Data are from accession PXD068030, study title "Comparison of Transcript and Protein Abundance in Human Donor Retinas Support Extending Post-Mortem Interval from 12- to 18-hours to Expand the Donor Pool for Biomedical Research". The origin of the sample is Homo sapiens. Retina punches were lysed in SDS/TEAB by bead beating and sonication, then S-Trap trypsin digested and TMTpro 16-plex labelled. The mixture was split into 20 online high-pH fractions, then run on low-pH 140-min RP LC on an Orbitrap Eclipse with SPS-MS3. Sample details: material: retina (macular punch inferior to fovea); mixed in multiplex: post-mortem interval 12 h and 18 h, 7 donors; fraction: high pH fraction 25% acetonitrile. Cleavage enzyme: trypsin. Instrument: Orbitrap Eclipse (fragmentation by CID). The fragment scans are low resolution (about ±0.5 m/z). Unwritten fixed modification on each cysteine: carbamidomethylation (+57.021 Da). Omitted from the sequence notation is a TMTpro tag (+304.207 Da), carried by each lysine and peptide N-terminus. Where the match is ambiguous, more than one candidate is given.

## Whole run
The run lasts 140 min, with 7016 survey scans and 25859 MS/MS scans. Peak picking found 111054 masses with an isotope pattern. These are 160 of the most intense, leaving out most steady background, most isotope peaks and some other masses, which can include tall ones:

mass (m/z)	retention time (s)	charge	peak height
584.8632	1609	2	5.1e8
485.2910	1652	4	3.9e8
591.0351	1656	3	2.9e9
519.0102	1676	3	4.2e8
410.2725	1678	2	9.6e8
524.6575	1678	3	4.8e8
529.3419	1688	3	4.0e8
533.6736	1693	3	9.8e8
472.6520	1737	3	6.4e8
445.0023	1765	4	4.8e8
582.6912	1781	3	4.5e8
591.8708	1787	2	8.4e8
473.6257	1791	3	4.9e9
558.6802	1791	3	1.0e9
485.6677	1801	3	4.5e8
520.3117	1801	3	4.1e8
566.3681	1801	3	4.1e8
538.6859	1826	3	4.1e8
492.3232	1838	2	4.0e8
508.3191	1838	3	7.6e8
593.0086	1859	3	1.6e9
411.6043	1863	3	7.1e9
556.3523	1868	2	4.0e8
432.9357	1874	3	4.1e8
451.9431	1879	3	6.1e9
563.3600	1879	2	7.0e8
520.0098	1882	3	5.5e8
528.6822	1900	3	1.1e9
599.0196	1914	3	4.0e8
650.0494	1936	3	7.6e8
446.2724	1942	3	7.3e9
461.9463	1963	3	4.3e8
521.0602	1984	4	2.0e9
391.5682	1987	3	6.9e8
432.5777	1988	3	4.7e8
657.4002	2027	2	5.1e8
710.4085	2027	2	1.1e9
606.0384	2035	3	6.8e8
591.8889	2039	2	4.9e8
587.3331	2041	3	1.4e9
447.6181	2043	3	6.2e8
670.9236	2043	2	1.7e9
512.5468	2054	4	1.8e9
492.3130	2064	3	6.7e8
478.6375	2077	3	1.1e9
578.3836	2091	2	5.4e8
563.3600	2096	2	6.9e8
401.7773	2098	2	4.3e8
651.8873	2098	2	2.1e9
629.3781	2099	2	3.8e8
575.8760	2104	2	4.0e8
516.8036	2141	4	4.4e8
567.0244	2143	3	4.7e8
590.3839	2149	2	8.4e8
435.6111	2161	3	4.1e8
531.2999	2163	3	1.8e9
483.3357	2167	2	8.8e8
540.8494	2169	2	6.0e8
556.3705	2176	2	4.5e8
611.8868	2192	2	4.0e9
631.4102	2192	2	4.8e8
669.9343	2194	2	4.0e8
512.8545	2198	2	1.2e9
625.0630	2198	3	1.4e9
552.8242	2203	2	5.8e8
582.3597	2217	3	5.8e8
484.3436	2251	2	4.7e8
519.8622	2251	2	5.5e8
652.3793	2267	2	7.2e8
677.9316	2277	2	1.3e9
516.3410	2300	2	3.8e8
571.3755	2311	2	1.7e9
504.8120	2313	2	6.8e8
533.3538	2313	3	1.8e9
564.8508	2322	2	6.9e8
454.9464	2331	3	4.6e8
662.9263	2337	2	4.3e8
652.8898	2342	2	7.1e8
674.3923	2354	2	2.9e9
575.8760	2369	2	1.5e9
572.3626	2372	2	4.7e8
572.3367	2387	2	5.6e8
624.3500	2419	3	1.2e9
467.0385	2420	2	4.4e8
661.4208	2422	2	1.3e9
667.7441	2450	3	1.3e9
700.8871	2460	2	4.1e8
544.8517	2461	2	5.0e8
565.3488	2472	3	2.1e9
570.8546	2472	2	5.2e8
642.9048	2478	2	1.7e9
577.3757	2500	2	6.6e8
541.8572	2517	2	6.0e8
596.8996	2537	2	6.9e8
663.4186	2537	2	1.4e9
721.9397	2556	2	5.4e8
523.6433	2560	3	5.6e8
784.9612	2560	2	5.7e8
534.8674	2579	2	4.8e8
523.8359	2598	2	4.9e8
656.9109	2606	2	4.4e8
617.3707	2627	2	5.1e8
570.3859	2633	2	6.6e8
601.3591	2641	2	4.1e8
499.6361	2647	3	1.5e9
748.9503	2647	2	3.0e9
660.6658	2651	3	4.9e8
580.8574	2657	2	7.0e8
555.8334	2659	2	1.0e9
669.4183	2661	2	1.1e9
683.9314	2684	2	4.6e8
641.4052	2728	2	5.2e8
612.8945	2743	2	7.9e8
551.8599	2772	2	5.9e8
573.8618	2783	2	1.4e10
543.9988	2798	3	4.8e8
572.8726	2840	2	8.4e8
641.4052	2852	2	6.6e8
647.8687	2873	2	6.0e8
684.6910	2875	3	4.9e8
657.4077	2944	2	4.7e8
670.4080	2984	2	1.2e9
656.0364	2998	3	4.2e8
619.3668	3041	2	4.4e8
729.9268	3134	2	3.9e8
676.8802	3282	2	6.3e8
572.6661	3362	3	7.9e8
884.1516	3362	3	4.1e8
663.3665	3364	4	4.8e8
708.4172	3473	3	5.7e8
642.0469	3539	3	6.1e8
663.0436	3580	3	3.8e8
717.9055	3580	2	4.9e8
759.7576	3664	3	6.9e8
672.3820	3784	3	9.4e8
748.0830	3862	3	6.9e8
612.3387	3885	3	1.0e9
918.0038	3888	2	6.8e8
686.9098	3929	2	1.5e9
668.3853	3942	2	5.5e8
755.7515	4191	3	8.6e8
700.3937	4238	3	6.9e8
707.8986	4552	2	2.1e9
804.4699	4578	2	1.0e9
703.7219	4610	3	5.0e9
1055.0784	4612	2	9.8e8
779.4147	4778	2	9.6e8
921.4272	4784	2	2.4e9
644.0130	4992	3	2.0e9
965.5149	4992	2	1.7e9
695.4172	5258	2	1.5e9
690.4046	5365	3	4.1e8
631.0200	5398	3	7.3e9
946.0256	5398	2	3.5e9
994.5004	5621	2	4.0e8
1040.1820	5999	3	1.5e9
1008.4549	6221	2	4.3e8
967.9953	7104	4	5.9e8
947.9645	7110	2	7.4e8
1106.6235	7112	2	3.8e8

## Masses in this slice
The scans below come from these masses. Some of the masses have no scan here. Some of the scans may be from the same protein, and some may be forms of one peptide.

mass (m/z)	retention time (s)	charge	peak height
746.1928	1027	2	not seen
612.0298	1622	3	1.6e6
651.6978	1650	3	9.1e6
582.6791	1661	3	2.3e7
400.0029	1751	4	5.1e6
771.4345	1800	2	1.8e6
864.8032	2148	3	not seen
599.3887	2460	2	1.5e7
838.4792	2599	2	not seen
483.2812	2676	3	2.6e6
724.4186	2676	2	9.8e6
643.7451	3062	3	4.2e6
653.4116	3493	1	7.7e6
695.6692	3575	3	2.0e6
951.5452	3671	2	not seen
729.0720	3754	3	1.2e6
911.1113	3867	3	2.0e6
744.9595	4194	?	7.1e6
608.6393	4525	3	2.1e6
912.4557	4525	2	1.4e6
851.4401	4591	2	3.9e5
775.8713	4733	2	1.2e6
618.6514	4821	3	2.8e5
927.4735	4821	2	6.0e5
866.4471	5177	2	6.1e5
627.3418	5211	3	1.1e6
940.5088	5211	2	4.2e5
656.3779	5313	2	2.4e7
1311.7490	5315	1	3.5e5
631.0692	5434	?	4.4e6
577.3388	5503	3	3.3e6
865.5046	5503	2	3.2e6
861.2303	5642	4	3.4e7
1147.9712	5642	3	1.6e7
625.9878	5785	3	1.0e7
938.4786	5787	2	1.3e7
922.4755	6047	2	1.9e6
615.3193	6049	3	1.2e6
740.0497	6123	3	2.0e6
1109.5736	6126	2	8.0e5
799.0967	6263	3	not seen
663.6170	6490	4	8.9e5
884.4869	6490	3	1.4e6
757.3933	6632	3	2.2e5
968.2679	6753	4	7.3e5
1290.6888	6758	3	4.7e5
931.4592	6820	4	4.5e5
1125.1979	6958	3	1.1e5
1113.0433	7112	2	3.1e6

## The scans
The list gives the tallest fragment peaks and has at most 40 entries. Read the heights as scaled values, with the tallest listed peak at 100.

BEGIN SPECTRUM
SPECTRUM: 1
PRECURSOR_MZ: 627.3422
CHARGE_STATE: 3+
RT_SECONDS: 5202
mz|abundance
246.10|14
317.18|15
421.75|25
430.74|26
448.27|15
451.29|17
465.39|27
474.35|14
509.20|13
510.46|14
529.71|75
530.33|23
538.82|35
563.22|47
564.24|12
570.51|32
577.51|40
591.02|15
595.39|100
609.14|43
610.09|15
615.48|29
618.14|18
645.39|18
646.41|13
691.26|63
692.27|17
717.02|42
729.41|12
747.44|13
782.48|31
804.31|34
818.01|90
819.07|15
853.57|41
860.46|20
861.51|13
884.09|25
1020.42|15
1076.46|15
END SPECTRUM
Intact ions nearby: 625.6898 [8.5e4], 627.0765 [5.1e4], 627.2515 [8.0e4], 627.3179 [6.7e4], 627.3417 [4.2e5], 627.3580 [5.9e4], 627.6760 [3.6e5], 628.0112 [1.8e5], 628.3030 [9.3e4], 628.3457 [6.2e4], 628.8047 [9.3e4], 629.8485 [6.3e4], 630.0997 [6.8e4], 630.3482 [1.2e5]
Fragment assignments: 595.39 (b8^2+), 818.01 (b12^2+), 529.71 (b7-H2O^2+), 691.26 (y6), 563.22 (y5), 717.02 (b10^2+), 853.57 (b13^2+), 538.82 (b7^2+), 804.31 (y7), 782.48 (b11^2+), 430.74 (b5^2+), 860.46 (b5), 618.14 (y11^2+), 692.27 (y6 isotope), 1076.46 (b7), 1020.42 (y9), 317.18 (y3), 448.27 (y4), 474.35 (b6^2+), 246.10 (y2), 861.51 (b5 isotope), 747.44 (b4), 564.24 (y5 isotope), 729.41 (b4-H2O)
Peptide call: VELTLSELQDMAAR, almost certain, 99%
Source protein: Apoptosis-stimulating of p53 protein 1 (PPP1R13B, Q96KQ4)

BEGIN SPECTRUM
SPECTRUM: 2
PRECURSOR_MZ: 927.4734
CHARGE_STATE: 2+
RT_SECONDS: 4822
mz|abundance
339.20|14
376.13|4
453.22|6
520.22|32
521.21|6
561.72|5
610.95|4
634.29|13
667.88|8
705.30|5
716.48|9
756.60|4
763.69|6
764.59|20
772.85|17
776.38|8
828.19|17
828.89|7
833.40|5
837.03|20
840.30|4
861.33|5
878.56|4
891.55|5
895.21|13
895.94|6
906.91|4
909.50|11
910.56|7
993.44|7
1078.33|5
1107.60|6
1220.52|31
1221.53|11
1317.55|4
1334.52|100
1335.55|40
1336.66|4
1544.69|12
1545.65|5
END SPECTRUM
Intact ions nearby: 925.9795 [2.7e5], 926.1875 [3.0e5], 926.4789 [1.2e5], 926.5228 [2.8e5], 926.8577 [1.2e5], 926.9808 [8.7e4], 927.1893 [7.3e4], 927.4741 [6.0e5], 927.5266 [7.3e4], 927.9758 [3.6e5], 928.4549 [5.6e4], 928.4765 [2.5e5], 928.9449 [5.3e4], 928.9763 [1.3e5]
Fragment assignments: 1334.52 (b10), 1335.55 (b10 isotope), 520.22 (y4), 1220.52 (b9), 634.29 (y5), 1544.69 (b12), 1221.53 (b9 isotope), 776.38 (b5), 993.44 (b7), 1107.60 (b8), 521.21 (y4 isotope), 1078.33 (y9), 1545.65 (b12 isotope), 833.40 (b6), 705.30 (b4), 861.33 (y7), 1317.55 (b10-NH3), 376.13 (b1)
Peptide call: ALTDAGCNLNPLQY, almost certain, 99%
Source protein: Sec1 family domain-containing protein 1 (SCFD1, Q8WVM8)

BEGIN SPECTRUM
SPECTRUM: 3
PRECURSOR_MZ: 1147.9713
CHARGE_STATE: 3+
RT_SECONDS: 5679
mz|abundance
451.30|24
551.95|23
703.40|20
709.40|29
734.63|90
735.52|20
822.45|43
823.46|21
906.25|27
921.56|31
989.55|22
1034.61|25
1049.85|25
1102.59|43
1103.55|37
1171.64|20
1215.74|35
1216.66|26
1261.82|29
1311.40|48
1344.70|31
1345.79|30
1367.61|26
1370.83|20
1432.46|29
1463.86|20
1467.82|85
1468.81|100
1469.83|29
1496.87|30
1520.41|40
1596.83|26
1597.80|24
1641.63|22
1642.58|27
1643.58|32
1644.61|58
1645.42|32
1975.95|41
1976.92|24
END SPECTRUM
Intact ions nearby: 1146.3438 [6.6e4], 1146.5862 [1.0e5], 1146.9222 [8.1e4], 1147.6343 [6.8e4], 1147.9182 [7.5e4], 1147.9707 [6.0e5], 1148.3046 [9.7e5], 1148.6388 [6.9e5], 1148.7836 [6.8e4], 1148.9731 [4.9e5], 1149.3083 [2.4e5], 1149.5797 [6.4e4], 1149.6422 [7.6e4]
Fragment assignments: 734.63 (y11^2+), 1467.82 (y11), 822.45 (y4), 1102.59 (b8), 1103.55 (b8 isotope), 1215.74 (b9), 1344.70 (b10), 921.56 (y5), 1345.79 (b10 isotope), 709.40 (y3), 906.25 (y14^2+), 1367.61 (b24^2+), 1596.83 (y12), 1216.66 (b9 isotope), 1049.85 (y17^2+), 1034.61 (y6), 451.30 (y1), 1597.80 (y12 isotope), 551.95 (b8^2+), 989.55 (b7), 823.46 (y4 isotope), 1171.64 (y7), 703.40 (b4), 1370.83 (y10)
Peptide call: VLGETANILETGETLEPAGAHLVLEEK, almost certain, 99%
Source protein: A-kinase anchor protein 12 (AKAP12, Q02952)

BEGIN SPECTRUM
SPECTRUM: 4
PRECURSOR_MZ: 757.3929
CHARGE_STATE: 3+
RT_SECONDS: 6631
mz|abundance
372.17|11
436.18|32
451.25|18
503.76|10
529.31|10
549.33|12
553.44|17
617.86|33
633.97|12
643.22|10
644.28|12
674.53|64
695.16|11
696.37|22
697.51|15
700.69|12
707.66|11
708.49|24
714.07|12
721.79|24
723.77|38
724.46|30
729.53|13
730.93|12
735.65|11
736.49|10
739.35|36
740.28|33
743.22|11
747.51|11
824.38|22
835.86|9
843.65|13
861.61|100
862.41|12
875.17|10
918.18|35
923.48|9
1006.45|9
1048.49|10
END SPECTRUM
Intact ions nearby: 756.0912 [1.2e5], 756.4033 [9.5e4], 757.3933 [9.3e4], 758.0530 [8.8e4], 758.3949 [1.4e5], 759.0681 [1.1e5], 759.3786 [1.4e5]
Fragment assignments: 861.61 (b13^2+), 674.53 (b10^2+), 723.77 (b11^2+), 918.18 (b14^2+), 617.86 (b9^2+), 436.18 (y3), 824.38 (y6), 696.37 (y5), 553.44 (b8^2+), 549.33 (y4), 1048.49 (b16^2+), 923.48 (y7), 1006.45 (b7)
Peptide call: GSVDEDVVELVQFLNM[Oxidation]R, almost certain, 99%
Source protein: tRNA wybutosine-synthesizing protein 3 homolog (TYW3, Q6IPR3)

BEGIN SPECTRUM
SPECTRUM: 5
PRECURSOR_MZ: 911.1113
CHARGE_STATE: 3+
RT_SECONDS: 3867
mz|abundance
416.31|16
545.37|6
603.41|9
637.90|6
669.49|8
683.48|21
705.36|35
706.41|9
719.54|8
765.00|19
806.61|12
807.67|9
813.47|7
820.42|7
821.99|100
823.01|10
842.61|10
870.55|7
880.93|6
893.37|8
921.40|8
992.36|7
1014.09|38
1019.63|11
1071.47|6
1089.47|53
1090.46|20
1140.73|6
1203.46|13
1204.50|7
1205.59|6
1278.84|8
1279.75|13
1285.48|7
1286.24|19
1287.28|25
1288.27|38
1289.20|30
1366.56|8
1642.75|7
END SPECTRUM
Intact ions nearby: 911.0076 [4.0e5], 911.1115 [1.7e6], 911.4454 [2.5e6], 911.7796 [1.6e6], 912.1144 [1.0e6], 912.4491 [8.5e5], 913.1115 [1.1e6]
Fragment assignments: 821.99 (b11^2+), 1089.47 (y10), 1014.09 (b15^2+), 705.36 (y6), 683.48 (b9^2+), 1090.46 (y10 isotope), 765.00 (b10^2+), 416.31 (b5^2+), 1203.46 (y11), 706.41 (y6 isotope), 603.41 (b8^2+), 921.40 (y8), 1366.56 (y12), 992.36 (y9), 870.55 (b12^2+), 1642.75 (b11), 820.42 (y7), 1204.50 (y11 isotope), 545.37 (y10^2+), 1071.47 (y10-H2O)
Peptide call: ARPSDQVFCYNPATDSWSAVR, almost certain, 99%
Source protein: Kelch repeat and BTB domain-containing protein 11 (KBTBD11, O94819)

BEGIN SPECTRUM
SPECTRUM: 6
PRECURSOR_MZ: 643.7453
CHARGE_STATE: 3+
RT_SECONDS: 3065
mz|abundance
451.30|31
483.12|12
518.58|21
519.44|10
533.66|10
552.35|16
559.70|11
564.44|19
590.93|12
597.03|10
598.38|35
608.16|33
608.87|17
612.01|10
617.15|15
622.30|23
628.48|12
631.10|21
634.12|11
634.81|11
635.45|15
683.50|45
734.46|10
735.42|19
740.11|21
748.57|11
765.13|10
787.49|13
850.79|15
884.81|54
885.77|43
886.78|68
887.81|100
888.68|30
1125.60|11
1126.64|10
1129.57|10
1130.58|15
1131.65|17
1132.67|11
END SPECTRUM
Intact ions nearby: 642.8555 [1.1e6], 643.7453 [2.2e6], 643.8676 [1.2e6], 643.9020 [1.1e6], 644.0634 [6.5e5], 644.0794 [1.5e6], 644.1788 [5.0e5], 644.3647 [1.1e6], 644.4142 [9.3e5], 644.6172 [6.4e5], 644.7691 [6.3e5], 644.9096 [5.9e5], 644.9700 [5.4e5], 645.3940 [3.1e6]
Fragment assignments: 683.50 (b7^2+), 598.38 (b5^2+), 451.30 (y1), 564.44 (y2), 635.45 (y3), 483.12 (y6^2+ or b3^2+), 748.57 (y8^2+), 734.46 (y4)
Peptide call: EKVTEVALK, almost certain, 99%
Source protein: A-kinase anchor protein 12 (AKAP12, Q02952)

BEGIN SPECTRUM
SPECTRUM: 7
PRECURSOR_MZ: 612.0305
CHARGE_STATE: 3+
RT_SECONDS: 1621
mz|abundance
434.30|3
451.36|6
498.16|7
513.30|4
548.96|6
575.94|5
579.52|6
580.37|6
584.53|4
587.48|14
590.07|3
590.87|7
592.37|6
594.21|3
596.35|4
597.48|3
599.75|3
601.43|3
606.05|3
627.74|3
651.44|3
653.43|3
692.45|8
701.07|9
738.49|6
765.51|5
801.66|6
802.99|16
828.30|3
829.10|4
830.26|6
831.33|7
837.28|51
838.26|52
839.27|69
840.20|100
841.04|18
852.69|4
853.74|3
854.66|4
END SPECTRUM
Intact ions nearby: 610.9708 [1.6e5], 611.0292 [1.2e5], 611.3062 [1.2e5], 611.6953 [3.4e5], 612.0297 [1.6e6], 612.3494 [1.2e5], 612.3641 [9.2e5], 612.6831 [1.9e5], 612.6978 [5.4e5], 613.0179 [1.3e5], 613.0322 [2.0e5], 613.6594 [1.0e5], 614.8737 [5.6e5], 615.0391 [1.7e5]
Fragment assignments: 839.27 (y5), 701.07 (y7^2+), 451.36 (y1), 738.49 (y4), 651.44 (y3)
Peptide call: EKETSAEK, almost certain, 99%
Source protein: MYND-type zinc finger-containing chromatin reader ZMYND8 (ZMYND8, Q9ULU4)

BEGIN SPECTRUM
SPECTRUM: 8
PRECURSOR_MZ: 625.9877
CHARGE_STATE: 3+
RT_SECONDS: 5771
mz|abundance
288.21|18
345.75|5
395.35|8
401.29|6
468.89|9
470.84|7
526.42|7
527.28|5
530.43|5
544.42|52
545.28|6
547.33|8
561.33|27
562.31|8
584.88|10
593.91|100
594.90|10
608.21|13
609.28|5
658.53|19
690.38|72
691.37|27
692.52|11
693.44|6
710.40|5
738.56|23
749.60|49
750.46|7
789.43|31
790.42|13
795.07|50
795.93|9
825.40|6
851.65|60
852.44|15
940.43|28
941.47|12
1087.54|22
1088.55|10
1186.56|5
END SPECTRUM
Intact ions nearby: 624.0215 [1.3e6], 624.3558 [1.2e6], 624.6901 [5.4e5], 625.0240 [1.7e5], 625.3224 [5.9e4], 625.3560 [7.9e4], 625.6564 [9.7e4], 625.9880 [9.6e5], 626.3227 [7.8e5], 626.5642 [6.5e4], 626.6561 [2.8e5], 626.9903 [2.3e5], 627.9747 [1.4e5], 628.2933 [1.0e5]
Fragment assignments: 593.91 (b7^2+), 690.38 (y5), 851.65 (b11^2+), 544.42 (b6^2+), 795.07 (b10^2+), 789.43 (y6), 940.43 (b5), 561.33 (y4), 691.37 (y5 isotope), 738.56 (b9^2+), 1087.54 (b6), 658.53 (b8^2+), 288.21 (y2), 790.42 (y6 isotope), 941.47 (b5 isotope), 1088.55 (b6 isotope), 584.88 (b7-H2O^2+), 468.89 (y7^2+), 395.35 (y6^2+), 562.31 (y4 isotope), 547.33 (b2), 526.42 (y8^2+), 470.84 (b5^2+), 401.29 (y3), 825.40 (b4), 710.40 (b3), 1186.56 (b7), 345.75 (y5^2+)
Peptide call: IEYDDFVECLLR, almost certain, 99%
Source protein: NADH dehydrogenase [ubiquinone] iron-sulfur protein 5 (NDUFS5, O43920)

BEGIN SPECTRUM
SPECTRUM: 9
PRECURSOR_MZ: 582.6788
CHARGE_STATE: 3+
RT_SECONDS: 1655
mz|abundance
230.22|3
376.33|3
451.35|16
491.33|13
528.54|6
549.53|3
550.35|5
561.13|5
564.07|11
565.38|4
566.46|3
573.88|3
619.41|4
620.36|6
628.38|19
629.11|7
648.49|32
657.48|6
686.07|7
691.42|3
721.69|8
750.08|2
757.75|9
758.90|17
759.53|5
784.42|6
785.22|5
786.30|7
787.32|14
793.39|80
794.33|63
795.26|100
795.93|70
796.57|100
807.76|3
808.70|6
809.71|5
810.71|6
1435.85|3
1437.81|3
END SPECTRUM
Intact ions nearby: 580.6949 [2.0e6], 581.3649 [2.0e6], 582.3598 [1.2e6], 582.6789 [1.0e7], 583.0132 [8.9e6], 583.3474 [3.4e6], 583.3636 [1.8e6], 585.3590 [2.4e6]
Fragment assignments: 648.49 (b7^2+), 628.38 (y6^2+), 451.35 (y1), 491.33 (b2), 564.07 (y5^2+), 686.07 (y7^2+), 620.36 (b3), 528.54 (y4^2+), 619.41 (y6-H2O^2+), 691.42 (b4), 376.33 (b1)
Peptide call: ADEAGKDK, highly likely, 90%
Source protein: A-kinase anchor protein 12 (AKAP12, Q02952)

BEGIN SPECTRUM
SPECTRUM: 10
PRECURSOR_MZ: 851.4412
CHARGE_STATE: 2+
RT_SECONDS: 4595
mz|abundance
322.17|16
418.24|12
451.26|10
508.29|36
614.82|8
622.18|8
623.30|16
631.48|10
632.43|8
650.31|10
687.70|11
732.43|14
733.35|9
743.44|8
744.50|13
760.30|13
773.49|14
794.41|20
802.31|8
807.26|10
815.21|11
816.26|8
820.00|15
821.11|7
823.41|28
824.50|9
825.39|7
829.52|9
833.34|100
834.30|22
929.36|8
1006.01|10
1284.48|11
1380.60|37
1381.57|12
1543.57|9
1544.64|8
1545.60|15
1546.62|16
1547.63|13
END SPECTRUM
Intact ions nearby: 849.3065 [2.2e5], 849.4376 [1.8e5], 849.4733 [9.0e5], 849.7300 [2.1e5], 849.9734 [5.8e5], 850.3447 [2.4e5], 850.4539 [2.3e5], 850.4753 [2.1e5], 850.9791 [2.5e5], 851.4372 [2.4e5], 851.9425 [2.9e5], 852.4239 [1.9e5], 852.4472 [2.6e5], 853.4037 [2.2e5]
Fragment assignments: 1380.60 (b9), 322.17 (y2), 773.49 (b4), 418.24 (b1), 1381.57 (b9 isotope), 1284.48 (y10), 929.36 (y7)
Peptide call: IQNIFSEEDFR, highly likely, 90%
Source protein: 2-oxoglutarate and iron-dependent oxygenase domain-containing protein 3 (OGFOD3, Q6PK18)

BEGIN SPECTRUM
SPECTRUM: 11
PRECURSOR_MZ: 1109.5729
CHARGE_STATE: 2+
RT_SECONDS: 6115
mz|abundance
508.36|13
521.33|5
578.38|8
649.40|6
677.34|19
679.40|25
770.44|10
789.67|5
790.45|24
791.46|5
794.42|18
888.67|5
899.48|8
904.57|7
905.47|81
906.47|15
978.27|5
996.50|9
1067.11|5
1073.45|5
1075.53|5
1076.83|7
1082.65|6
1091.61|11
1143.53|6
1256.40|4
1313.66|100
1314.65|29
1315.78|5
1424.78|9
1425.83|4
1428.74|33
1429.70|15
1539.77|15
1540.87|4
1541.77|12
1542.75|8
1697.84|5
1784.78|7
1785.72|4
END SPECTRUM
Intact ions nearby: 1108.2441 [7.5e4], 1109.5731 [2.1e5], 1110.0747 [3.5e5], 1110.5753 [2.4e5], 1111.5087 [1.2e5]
Fragment assignments: 1313.66 (y11), 905.47 (b6), 1428.74 (y12), 1314.65 (y11 isotope), 679.40 (y5), 790.45 (b5), 677.34 (b4), 794.42 (y6), 1539.77 (b12), 906.47 (b6 isotope), 1429.70 (y12 isotope), 1541.77 (y13), 996.50 (y8), 1424.78 (b11), 578.38 (b3), 1542.75 (y13 isotope), 1784.78 (y16), 1143.53 (y9), 649.40 (a4), 1697.84 (y15), 791.46 (b5 isotope), 1075.53 (b8), 521.33 (b2), 1785.72 (y16 isotope), 1540.87 (b12 isotope), 1425.83 (b11 isotope)
Peptide call: ESGVIN[Deamidated]GLFSDDMLFLR, almost certain, 98%
Source protein: WD repeat-containing protein 47 (WDR47, O94967)

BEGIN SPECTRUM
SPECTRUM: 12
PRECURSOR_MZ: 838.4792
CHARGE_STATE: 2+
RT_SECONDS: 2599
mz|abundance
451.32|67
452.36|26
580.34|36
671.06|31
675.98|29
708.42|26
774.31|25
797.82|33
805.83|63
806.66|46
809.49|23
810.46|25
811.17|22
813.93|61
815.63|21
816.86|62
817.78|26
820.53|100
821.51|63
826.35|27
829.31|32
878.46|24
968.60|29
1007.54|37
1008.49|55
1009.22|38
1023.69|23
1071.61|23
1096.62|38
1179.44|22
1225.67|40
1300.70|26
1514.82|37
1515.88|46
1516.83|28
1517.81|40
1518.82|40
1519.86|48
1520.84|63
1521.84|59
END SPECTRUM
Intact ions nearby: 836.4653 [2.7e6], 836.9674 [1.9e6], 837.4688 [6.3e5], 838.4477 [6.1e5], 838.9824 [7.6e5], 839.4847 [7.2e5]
Fragment assignments: 451.32 (y1), 821.51 (y4), 1225.67 (b8), 1096.62 (b7), 580.34 (y2), 829.31 (p-H2O^2+), 968.60 (b6), 708.42 (y3), 1300.70 (y8), 452.36 (y1 isotope), 1071.61 (y6)
Peptide call: ATQSYLQEK, almost certain, 99%
Source protein: YLP motif-containing protein 1 (YLPM1, P49750)

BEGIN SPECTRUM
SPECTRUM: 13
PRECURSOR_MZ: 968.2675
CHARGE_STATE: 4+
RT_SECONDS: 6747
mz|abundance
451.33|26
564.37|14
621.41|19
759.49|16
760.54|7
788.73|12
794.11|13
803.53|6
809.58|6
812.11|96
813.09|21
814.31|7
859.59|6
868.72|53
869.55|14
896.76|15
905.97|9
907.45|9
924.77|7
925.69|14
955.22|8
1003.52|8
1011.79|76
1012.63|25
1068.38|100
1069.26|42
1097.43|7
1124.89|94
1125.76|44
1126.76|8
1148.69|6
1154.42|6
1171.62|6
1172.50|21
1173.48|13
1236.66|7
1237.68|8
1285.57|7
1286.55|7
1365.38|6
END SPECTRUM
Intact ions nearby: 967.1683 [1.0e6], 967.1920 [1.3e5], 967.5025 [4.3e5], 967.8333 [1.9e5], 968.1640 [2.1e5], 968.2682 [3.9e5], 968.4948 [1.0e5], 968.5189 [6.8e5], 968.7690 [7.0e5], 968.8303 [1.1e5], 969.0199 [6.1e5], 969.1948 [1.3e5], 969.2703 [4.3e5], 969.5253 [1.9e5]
Fragment assignments: 1068.38 (b16^2+), 812.11 (y12^2+), 1124.89 (b17^2+), 1011.79 (b15^2+), 868.72 (y13^2+), 451.33 (y1), 621.41 (y3), 759.49 (b4), 564.37 (y2), 788.73 (b11^2+), 955.22 (b14^2+), 760.54 (b4 isotope), 809.58 (y5)
Peptide call: VLELPYQGEELSM[Oxidation]VILLPDDIEDESTGLK, highly likely, 90%
Source protein: Leukocyte elastase inhibitor (SERPINB1, P30740)

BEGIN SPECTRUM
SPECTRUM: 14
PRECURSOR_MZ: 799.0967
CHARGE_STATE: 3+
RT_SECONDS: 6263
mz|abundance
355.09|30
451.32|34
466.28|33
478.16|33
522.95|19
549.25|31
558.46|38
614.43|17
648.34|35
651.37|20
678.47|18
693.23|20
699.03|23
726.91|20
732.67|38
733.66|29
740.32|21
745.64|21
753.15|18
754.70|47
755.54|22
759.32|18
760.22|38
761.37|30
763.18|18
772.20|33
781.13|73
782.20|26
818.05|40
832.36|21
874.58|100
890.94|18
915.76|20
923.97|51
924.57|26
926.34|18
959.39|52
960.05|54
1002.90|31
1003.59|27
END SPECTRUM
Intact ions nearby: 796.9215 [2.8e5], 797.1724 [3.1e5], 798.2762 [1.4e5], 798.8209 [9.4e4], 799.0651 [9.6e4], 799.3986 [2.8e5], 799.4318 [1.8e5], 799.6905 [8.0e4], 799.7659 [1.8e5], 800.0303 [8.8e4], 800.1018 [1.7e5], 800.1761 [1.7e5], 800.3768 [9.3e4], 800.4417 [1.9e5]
Fragment assignments: 874.58 (b15^2+), 959.39 (b17^2+), 923.97 (b16^2+), 818.05 (b14^2+), 732.67 (y14^2+), 648.34 (y6), 478.16 (y4), 1002.90 (b18^2+), 549.25 (y5), 832.36 (y8), 651.37 (b11^2+), 522.95 (b8^2+)
Peptide call: NGGTILAIAGEDFAIVASDTR, highly likely, 90%
Source protein: Proteasome subunit beta type-1 (PSMB1, P20618)

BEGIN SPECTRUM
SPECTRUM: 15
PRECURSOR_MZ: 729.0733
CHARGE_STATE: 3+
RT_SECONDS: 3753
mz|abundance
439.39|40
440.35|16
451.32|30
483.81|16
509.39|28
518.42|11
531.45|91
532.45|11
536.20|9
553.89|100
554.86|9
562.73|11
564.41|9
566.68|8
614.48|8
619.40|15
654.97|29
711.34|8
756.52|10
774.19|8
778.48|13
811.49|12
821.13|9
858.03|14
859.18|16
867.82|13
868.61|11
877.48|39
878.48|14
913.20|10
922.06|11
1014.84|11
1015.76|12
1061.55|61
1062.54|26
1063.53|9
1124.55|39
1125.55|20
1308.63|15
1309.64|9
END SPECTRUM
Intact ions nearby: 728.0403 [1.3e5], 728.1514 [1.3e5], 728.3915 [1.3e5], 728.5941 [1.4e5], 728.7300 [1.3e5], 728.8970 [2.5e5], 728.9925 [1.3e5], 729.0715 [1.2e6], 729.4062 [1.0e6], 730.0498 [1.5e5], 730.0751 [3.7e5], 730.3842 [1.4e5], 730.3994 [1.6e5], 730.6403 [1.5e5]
Fragment assignments: 553.89 (b8-H2O^2+), 531.45 (y7^2+), 1061.55 (y7), 439.39 (y5^2+), 877.48 (y5), 1124.55 (b8), 451.32 (y1), 654.97 (b10^2+), 1062.54 (y7 isotope), 1125.55 (b8 isotope), 1308.63 (b10), 619.40 (b9^2+), 878.48 (y5 isotope), 867.82 (b14^2+), 811.49 (b13^2+), 518.42 (b7-H2O^2+), 562.73 (b8^2+), 564.41 (y2), 1309.64 (b10 isotope), 566.68 (y8^2+)
Peptide call: ADLQFSSAP[Oxidation]APDTLK, about even, 40%
Source protein: Collagen alpha-4(IV) chain (COL4A4, P53420), if the peptide is right

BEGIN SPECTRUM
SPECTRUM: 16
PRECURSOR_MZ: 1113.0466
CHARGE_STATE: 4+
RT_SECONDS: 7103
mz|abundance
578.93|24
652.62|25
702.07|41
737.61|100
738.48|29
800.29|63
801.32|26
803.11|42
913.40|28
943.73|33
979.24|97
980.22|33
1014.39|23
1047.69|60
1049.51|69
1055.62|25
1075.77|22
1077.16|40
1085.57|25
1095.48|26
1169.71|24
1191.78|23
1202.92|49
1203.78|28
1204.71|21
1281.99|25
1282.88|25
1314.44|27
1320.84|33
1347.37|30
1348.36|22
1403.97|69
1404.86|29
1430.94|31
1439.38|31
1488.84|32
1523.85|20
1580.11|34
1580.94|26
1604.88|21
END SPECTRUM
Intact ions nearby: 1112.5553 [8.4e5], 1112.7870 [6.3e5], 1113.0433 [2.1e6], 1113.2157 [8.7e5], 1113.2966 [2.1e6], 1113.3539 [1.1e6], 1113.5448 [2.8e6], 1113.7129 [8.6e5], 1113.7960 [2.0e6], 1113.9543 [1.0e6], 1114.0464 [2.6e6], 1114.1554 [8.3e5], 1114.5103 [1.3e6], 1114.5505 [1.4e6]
Fragment assignments: no assignments
Peptide call: unknown

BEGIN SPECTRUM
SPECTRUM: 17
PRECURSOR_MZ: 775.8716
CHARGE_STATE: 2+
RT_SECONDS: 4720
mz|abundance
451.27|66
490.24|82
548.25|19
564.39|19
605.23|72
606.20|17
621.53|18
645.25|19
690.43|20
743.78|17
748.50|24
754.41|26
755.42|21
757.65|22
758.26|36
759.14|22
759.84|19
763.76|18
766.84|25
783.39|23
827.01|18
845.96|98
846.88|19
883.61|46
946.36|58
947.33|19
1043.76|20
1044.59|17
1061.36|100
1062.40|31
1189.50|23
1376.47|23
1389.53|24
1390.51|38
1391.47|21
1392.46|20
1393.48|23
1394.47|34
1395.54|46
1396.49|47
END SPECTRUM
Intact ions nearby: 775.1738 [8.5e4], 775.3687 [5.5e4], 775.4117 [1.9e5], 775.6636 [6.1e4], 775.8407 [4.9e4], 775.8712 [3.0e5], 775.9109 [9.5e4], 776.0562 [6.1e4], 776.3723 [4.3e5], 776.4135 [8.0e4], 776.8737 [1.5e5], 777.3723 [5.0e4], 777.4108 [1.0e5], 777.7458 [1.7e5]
Fragment assignments: 1061.36 (b6), 490.24 (y3), 605.23 (y4), 946.36 (b5), 1062.40 (b6 isotope), 766.84 (p-H2O^2+), 1189.50 (y8), 1376.47 (b8), 645.25 (b3), 947.33 (b5 isotope), 606.20 (y4 isotope)
Peptide call: GPWWDDWER, almost certain, 98%
Source protein: YLP motif-containing protein 1 (YLPM1, P49750)

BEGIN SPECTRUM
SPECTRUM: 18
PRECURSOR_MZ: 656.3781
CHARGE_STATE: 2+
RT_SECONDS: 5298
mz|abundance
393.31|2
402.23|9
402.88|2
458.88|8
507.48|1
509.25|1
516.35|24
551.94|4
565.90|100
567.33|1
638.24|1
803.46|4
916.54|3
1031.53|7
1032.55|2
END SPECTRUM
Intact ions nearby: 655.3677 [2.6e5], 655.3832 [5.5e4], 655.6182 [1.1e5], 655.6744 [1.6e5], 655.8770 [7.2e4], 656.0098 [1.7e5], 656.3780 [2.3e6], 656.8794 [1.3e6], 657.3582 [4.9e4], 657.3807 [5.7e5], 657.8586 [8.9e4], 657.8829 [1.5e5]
Fragment assignments: 1031.53 (b7), 803.46 (b5), 916.54 (b6), 1032.55 (b7 isotope)
Peptide call: ALNSIIDVY, highly likely, 90%
Source protein: Protein S100-A8 (S100A8, P05109)

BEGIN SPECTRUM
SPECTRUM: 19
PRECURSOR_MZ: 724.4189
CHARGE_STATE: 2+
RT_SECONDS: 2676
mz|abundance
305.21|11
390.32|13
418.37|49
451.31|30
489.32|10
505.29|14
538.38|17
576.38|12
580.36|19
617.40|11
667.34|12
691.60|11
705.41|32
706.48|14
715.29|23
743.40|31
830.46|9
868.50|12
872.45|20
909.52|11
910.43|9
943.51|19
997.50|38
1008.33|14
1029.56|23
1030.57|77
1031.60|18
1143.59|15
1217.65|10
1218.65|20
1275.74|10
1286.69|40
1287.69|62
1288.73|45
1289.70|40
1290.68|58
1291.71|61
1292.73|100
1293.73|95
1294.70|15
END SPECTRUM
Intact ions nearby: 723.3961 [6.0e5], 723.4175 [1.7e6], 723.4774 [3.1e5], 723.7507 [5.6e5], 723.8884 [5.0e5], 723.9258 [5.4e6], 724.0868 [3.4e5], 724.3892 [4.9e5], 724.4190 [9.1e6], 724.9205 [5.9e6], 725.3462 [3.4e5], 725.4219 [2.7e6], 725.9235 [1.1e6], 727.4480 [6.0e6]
Fragment assignments: 1030.57 (y6), 418.37 (b1), 997.50 (b6), 705.41 (b4), 743.40 (y3), 451.31 (y1), 715.29 (p-H2O^2+), 872.45 (y4), 580.36 (y2), 943.51 (y5), 1031.60 (y6 isotope), 706.48 (b4 isotope), 505.29 (b2), 390.32 (a1), 576.38 (b3), 868.50 (b5)
Peptide call: LSAEYEK, almost certain, 99%
Source protein: A-kinase anchor protein 12 (AKAP12, Q02952)

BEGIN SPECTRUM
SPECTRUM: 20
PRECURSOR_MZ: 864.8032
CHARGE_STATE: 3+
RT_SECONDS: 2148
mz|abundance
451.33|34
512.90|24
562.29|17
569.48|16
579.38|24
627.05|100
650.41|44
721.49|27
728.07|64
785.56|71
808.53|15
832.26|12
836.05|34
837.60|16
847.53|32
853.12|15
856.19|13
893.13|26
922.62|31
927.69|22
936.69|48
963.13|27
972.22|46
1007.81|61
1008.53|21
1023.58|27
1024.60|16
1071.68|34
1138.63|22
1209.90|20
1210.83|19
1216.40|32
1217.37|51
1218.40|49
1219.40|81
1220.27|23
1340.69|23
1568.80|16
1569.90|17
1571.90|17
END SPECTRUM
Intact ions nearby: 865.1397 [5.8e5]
Fragment assignments: 627.05 (b6^2+ or y10^2+), 785.56 (b9^2+), 728.07 (b8^2+), 1007.81 (b15^2+), 936.69 (b13^2+), 972.22 (b14^2+), 650.41 (y3), 1071.68 (b16^2+), 836.05 (b10^2+), 451.33 (y1), 847.53 (y6-H2O), 922.62 (y7), 721.49 (y4), 963.13 (b14-H2O^2+), 1023.58 (y8), 893.13 (b12^2+), 579.38 (y2), 1340.69 (y11), 927.69 (b13-H2O^2+), 1138.63 (y9), 1569.90 (b9), 562.29 (y2-NH3), 569.48 (b5^2+), 1568.80 (y13), 808.53 (y5)
Peptide call: KSAEIDSDDTGGSAAQK, almost certain, 99%
Source protein: Kinesin-1 heavy chain (KIF5B, P33176)

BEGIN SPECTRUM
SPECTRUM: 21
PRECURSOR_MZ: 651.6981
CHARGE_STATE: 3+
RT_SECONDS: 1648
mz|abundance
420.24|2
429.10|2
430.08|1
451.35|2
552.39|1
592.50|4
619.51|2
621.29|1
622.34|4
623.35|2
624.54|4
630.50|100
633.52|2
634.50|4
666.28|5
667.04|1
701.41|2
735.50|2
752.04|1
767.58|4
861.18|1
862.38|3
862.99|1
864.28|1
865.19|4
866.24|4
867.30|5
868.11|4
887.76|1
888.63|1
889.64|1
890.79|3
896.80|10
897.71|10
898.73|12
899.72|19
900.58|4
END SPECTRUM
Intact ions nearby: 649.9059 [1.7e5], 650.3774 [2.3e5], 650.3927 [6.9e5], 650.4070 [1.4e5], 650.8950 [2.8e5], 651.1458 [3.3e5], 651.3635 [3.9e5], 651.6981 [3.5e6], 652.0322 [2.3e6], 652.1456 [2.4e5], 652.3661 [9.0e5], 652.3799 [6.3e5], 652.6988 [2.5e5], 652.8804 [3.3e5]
Fragment assignments: 622.34 (b3), 767.58 (y8^2+), 592.50 (b5^2+), 420.24 (b1)
Peptide call: DSDKEM[Oxidation]ATK, highly likely, 90%
Source protein: A-kinase anchor protein 12 (AKAP12, Q02952)

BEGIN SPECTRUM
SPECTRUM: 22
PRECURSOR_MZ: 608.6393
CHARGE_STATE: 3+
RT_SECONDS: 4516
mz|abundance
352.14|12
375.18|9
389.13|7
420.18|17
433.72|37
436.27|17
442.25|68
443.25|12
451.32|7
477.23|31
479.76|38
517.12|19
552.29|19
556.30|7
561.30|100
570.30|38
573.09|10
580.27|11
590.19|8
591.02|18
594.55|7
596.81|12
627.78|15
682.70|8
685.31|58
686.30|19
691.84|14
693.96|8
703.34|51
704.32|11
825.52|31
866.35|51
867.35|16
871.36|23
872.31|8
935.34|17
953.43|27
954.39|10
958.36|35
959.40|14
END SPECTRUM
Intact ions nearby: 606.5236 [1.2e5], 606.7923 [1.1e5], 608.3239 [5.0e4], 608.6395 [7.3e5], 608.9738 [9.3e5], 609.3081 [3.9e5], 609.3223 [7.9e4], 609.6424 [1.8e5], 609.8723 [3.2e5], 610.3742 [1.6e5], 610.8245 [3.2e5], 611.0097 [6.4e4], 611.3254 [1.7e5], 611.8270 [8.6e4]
Fragment assignments: 561.30 (y9^2+), 442.25 (y4), 685.31 (y6), 703.34 (b3), 866.35 (b4), 570.30 (y5), 479.76 (y8^2+), 958.36 (y8), 825.52 (b11^2+), 953.43 (b5), 871.36 (y7), 552.29 (y5-H2O or y9-H2O^2+), 517.12 (b2), 686.30 (y6 isotope), 420.18 (b1), 436.27 (y7^2+), 935.34 (b5-H2O), 867.35 (b4 isotope), 627.78 (b7^2+), 691.84 (b8^2+), 959.40 (y8 isotope), 443.25 (y4 isotope), 352.14 (b3^2+), 704.32 (b3 isotope), 954.39 (b5 isotope), 693.96 (y11-H2O^2+), 682.70 (b8-H2O^2+), 872.31 (y7 isotope)
Peptide call: DPWYSWDQPGLR, almost certain, 99%
Source protein: NADH dehydrogenase [ubiquinone] 1 beta subcomplex subunit 8, mitochondrial (NDUFB8, O95169)

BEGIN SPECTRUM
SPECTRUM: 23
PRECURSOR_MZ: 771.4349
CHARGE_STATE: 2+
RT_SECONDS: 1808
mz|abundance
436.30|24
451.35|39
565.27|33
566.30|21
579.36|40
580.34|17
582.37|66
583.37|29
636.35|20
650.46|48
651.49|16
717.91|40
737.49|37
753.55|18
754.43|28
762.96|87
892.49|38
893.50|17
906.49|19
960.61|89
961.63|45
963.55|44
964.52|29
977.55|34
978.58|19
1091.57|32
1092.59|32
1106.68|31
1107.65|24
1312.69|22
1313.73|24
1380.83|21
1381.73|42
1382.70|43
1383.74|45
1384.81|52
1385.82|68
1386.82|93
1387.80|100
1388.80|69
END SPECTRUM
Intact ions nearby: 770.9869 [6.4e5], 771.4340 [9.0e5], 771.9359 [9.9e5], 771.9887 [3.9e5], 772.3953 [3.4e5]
Fragment assignments: 650.46 (y3), 963.55 (b6), 579.36 (y2), 451.35 (y1), 892.49 (b5), 977.55 (y6), 565.27 (b2), 1091.57 (b7), 1106.68 (y7), 964.52 (b6 isotope), 1107.65 (y7 isotope), 436.30 (b1), 636.35 (b3), 978.58 (y6 isotope), 906.49 (y5), 893.50 (b5 isotope), 580.34 (y2 isotope), 651.49 (y3 isotope)
Peptide call: MEAQQAQK, almost certain, 99%
Source protein: A-kinase anchor protein 12 (AKAP12, Q02952)

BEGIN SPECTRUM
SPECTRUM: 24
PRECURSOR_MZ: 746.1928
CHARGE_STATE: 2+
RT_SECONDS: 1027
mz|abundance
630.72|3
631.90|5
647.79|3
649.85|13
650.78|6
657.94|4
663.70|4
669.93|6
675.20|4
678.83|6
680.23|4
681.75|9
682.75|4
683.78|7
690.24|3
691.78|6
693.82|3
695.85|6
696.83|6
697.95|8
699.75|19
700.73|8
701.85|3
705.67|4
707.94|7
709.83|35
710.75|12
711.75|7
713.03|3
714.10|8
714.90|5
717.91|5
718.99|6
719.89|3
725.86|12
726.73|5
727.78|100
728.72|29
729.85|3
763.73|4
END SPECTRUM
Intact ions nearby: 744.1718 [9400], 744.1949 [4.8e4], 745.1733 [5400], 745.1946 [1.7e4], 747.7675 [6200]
Fragment assignments: no assignments
Peptide call: unknown

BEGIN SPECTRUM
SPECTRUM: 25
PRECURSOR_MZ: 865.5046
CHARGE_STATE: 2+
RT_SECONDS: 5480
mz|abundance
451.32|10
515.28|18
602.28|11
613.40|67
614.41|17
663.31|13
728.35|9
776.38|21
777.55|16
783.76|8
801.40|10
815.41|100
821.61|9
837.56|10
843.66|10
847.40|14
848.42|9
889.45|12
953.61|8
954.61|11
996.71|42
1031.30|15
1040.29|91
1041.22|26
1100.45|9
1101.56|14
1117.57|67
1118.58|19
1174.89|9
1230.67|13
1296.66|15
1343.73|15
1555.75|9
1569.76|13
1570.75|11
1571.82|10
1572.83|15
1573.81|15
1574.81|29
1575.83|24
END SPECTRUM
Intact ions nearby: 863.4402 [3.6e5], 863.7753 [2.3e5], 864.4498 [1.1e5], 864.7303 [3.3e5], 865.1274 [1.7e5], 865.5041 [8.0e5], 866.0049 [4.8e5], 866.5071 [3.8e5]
Fragment assignments: 1117.57 (b7), 613.40 (y5), 776.38 (b4), 1118.58 (b7 isotope), 614.41 (y5 isotope), 1296.66 (y11), 1343.73 (b9), 663.31 (b3), 1230.67 (b8), 889.45 (b5), 954.61 (y8), 728.35 (y6), 1555.75 (b11)
Peptide call: ETQILLDLLPDR, almost certain, 99%
Source protein: N6-Methyl-AMP deaminase (MAPDA, Q6DHV7)

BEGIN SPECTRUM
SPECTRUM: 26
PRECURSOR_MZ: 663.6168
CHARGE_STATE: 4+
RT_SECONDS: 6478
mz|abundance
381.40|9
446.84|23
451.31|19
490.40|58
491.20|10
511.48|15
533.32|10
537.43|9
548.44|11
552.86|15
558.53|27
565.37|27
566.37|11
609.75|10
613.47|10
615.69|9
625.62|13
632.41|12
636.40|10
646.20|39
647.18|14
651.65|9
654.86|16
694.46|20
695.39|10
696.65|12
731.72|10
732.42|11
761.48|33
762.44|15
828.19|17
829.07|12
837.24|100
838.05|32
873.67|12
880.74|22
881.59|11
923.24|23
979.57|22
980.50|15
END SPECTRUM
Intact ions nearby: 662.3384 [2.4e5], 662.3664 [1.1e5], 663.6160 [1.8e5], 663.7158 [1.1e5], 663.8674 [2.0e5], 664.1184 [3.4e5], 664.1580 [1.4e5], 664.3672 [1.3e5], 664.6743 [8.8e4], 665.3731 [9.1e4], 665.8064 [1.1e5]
Fragment assignments: 837.24 (y12^2+), 490.40 (b6^2+), 761.48 (b4), 565.37 (y2), 923.24 (b14^2+), 880.74 (y13^2+), 979.57 (b6), 694.46 (y3), 451.31 (y1), 980.50 (b6 isotope), 762.44 (b4 isotope), 873.67 (b13^2+), 632.41 (b3), 566.37 (y2 isotope), 695.39 (y3 isotope), 533.32 (b2)
Peptide call: EVVEMSPLENAIEVLENK, almost certain, 99%
Source protein: Dedicator of cytokinesis protein 4 (DOCK4, Q8N1I0)

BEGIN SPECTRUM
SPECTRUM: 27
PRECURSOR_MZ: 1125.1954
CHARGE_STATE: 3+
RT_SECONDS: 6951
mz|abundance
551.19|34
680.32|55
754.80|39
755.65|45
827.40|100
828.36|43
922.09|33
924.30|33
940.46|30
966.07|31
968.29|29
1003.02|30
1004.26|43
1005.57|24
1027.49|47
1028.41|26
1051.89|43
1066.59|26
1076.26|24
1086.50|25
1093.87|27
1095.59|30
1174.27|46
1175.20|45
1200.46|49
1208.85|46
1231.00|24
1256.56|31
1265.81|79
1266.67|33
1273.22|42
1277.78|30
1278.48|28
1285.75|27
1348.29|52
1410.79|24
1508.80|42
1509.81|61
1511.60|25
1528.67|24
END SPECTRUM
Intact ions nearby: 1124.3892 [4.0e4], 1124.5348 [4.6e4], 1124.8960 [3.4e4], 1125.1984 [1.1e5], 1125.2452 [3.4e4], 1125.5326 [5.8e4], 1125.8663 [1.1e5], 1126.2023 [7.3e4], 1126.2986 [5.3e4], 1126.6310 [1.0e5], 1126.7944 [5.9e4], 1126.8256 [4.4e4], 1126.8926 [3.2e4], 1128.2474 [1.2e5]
Fragment assignments: 827.40 (y6), 680.32 (y5), 1027.49 (y8), 1174.27 (b17^2+), 1208.85 (b18-H2O^2+), 828.36 (y6 isotope), 1508.80 (b10), 551.19 (y4), 1003.02 (b14^2+), 940.46 (y7), 1028.41 (y8 isotope)
Peptide call: AEELQEIYEVSDMYQLTSLFEECSR, highly likely, 90%
Source protein: Kelch repeat and BTB domain-containing protein 4 (KBTBD4, Q9NVX7)

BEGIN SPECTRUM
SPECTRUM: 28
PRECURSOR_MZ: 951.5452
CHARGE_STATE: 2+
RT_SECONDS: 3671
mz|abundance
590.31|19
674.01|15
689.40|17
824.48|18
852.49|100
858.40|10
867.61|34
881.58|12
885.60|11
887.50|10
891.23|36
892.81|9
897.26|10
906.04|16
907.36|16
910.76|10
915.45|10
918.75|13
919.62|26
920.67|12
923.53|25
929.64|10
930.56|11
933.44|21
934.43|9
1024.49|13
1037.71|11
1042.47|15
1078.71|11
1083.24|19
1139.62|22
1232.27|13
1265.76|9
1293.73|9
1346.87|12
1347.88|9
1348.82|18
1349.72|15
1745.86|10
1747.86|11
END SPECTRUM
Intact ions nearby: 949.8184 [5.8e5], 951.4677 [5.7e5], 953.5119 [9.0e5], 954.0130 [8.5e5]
Fragment assignments: 881.58 (b5), 1346.87 (b10-H2O), 1293.73 (b9), 1347.88 (b10-H2O isotope), 1265.76 (y9)
Peptide call: FQGEDTVVIASK, about even, 60%; alternatively YQLDPTASISAK, less likely, 5%
Source protein: Kinesin-1 heavy chain (KIF5B, P33176), if the peptide is right

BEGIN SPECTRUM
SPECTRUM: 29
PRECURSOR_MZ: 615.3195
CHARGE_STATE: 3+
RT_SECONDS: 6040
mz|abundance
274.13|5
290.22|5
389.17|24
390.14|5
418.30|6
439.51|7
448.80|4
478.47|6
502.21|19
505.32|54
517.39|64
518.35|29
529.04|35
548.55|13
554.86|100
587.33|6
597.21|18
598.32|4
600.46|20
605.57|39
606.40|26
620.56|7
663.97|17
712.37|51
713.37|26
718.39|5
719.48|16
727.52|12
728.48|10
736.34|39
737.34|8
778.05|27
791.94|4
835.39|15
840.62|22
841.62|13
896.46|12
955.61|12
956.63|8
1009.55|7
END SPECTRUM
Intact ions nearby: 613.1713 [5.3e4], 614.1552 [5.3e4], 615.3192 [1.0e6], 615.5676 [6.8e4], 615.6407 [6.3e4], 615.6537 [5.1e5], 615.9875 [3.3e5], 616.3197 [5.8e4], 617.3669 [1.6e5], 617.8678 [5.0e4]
Fragment assignments: 554.86 (b7^2+), 505.32 (b6^2+), 736.34 (y6), 778.05 (b11^2+), 389.17 (y3), 663.97 (b9^2+), 719.48 (b10-H2O^2+), 835.39 (y7), 896.46 (b5), 737.34 (y6 isotope), 620.56 (b8^2+), 1009.55 (b6), 587.33 (y5-H2O), 418.30 (y7^2+), 290.22 (y2), 718.39 (y6-H2O), 390.14 (y3 isotope), 448.80 (b5^2+)
Peptide call: DFLTDLVMSEVDR, almost certain, 99%
Source protein: Ras GTPase-activating protein nGAP (RASAL2, Q9UJF2)

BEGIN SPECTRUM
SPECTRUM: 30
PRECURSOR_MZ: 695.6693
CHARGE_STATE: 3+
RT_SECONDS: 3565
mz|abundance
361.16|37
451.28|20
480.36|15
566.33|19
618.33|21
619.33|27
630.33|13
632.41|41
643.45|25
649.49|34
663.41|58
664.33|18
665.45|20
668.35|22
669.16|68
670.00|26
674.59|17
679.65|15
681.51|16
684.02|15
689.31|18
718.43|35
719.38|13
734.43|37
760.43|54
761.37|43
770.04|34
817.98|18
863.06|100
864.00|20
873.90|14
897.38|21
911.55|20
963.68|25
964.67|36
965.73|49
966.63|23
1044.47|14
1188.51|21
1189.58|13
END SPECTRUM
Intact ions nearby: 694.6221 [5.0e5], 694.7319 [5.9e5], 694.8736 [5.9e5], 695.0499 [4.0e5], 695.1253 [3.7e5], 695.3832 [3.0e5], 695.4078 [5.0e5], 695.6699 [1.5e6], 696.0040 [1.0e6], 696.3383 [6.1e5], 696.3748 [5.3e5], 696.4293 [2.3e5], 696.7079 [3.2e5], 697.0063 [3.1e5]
Fragment assignments: 863.06 (b14^2+), 663.41 (b9^2+), 760.43 (y7), 361.16 (y2), 718.43 (b5), 770.04 (b12^2+), 619.33 (b4), 897.38 (y8), 1188.51 (b8), 618.33 (y5), 689.31 (y6), 1044.47 (y9), 1189.58 (b8 isotope), 719.38 (b5 isotope)
Peptide call: GDAAVYCFHAAAGEWR, almost certain, 99%
Source protein: Kelch repeat and BTB domain-containing protein 11 (KBTBD11, O94819)

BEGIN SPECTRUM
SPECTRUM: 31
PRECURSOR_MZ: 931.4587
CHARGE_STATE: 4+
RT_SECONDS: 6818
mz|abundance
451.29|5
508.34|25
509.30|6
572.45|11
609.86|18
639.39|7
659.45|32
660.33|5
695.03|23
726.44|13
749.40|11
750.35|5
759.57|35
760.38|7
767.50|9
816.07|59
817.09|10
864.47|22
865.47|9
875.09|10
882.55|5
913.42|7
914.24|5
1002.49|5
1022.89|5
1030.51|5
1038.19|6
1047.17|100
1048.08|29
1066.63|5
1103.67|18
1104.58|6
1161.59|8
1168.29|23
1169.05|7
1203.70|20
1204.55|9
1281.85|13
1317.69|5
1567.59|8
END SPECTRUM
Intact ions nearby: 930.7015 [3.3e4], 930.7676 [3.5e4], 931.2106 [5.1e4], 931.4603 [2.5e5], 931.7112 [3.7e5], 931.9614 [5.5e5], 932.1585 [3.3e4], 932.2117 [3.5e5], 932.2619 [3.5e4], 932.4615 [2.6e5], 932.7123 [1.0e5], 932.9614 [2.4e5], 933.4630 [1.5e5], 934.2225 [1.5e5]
Fragment assignments: 1047.17 (y15^2+), 816.07 (b13^2+), 759.57 (b12^2+), 659.45 (b10^2+), 508.34 (y2), 1168.29 (y17^2+), 695.03 (b11^2+), 864.47 (b5), 1203.70 (y18^2+), 1103.67 (y16^2+), 609.86 (b9^2+), 1281.85 (y20^2+), 726.44 (y4), 749.40 (b4), 865.47 (b5 isotope), 1161.59 (b8), 639.39 (y3), 1038.19 (y15-H2O^2+), 509.30 (y2 isotope), 750.35 (b4 isotope), 1317.69 (b10), 451.29 (y1), 1030.51 (b7-H2O), 1066.63 (y7-H2O)
Peptide call: AMEIDPSLGVAELPDEFFEEDNMLSMGK, highly likely, 90%
Source protein: ATPase GET3 (GET3, O43681)

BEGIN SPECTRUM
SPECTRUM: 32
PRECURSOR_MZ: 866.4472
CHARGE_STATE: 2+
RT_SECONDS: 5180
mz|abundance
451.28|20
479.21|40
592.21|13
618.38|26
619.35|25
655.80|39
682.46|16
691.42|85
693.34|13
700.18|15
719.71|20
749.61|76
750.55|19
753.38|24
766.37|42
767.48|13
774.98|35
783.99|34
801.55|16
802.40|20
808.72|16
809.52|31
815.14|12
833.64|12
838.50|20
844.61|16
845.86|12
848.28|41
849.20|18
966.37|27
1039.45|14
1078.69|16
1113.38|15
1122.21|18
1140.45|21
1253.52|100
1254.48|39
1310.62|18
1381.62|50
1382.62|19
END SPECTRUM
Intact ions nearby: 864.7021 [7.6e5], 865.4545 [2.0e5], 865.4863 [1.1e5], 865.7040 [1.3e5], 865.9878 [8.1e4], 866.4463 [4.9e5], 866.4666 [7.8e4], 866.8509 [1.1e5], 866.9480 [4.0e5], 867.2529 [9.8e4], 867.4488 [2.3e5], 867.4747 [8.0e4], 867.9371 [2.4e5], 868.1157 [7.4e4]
Fragment assignments: 1253.52 (b9), 1381.62 (b11), 766.37 (b4), 848.28 (y9-NH3), 479.21 (y5), 1254.48 (b9 isotope), 966.37 (y10), 619.35 (b3), 1140.45 (b8), 1382.62 (b11 isotope), 1310.62 (b10), 849.20 (y9-NH3 isotope), 1113.38 (y11), 1039.45 (b7), 693.34 (y7), 592.21 (y6), 767.48 (b4 isotope)
Peptide call: NSLFTGDTLGAGQF, almost certain, 99%
Source protein: Sec1 family domain-containing protein 1 (SCFD1, Q8WVM8)

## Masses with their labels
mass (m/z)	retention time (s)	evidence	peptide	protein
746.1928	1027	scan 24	no label	-
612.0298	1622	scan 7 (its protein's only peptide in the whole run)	EKETSAEK	ZMYND8 (rests on one peptide)
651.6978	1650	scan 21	DSDKEM[Oxidation]ATK	AKAP12
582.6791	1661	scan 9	ADEAGKDK	AKAP12
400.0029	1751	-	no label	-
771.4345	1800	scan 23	MEAQQAQK	AKAP12
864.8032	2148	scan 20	KSAEIDSDDTGGSAAQK	KIF5B
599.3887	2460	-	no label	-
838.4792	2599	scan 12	ATQSYLQEK	YLPM1
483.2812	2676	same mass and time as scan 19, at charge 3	LSAEYEK	AKAP12
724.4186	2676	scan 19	LSAEYEK	AKAP12
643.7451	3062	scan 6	EKVTEVALK	AKAP12
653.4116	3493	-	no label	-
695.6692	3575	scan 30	GDAAVYCFHAAAGEWR	KBTBD11
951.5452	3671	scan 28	FQGEDTVVIASK (uncertain)	KIF5B, if the peptide is right
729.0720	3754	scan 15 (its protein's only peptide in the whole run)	ADLQFSSAP[Oxidation]APDTLK (only a guess)	COL4A4, if the peptide is right (rests on one peptide)
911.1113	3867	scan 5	ARPSDQVFCYNPATDSWSAVR	KBTBD11
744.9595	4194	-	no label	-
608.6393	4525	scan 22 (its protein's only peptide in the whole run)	DPWYSWDQPGLR	NDUFB8 (rests on one peptide)
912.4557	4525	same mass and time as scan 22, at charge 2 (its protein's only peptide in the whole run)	DPWYSWDQPGLR	NDUFB8 (rests on one peptide)
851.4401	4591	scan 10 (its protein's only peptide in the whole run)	IQNIFSEEDFR	OGFOD3 (rests on one peptide)
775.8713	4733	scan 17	GPWWDDWER	YLPM1
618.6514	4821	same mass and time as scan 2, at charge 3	ALTDAGCNLNPLQY	SCFD1
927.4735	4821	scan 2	ALTDAGCNLNPLQY	SCFD1
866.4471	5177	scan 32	NSLFTGDTLGAGQF	SCFD1
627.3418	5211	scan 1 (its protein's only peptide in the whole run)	VELTLSELQDMAAR	PPP1R13B (rests on one peptide)
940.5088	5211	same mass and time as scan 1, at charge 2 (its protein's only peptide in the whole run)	VELTLSELQDMAAR	PPP1R13B (rests on one peptide)
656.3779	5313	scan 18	ALNSIIDVY	S100A8
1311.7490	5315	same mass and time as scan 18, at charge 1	ALNSIIDVY	S100A8
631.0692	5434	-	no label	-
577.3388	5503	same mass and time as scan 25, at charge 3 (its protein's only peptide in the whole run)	ETQILLDLLPDR	MAPDA (rests on one peptide)
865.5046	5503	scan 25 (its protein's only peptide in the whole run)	ETQILLDLLPDR	MAPDA (rests on one peptide)
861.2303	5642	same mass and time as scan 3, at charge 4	VLGETANILETGETLEPAGAHLVLEEK	AKAP12
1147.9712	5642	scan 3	VLGETANILETGETLEPAGAHLVLEEK	AKAP12
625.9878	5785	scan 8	IEYDDFVECLLR	NDUFS5
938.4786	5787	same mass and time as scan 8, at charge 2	IEYDDFVECLLR	NDUFS5
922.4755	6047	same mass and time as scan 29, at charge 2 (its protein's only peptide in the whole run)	DFLTDLVMSEVDR	RASAL2 (rests on one peptide)
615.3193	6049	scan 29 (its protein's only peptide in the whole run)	DFLTDLVMSEVDR	RASAL2 (rests on one peptide)
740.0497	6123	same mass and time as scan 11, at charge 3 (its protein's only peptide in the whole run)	ESGVIN[Deamidated]GLFSDDMLFLR	WDR47 (rests on one peptide)
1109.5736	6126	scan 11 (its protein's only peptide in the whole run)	ESGVIN[Deamidated]GLFSDDMLFLR	WDR47 (rests on one peptide)
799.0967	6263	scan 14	NGGTILAIAGEDFAIVASDTR	PSMB1
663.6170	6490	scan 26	EVVEMSPLENAIEVLENK	DOCK4
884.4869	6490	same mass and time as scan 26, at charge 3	EVVEMSPLENAIEVLENK	DOCK4
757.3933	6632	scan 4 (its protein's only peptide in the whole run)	GSVDEDVVELVQFLNM[Oxidation]R	TYW3 (rests on one peptide)
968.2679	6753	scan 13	VLELPYQGEELSM[Oxidation]VILLPDDIEDESTGLK	SERPINB1
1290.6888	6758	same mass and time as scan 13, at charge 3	VLELPYQGEELSM[Oxidation]VILLPDDIEDESTGLK	SERPINB1
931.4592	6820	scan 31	AMEIDPSLGVAELPDEFFEEDNMLSMGK	GET3
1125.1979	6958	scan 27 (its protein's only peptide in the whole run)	AEELQEIYEVSDMYQLTSLFEECSR	KBTBD4 (rests on one peptide)
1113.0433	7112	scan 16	no label	-

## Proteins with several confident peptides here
- Scans 2 and 32: 2 peptides of Sec1 family domain-containing protein 1 (SCFD1, Q8WVM8). These scans cover residues 238-251 and 479-492 of its 642 residues.
- Scans 3, 6, 9, 19, 21 and 23: 6 peptides of A-kinase anchor protein 12 (AKAP12, Q02952). These scans cover residues 119-127, 370-376, 714-721, 860-867, 1297-1305 and 1430-1456 of its 1782 residues.
- Scans 5 and 30: 2 peptides of Kelch repeat and BTB domain-containing protein 11 (KBTBD11, O94819). These scans cover residues 323-338 and 376-396 of its 623 residues.
- Scans 12 and 17: 2 peptides of YLP motif-containing protein 1 (YLPM1, P49750). These scans cover residues 491-499 and 1262-1270 of its 2146 residues.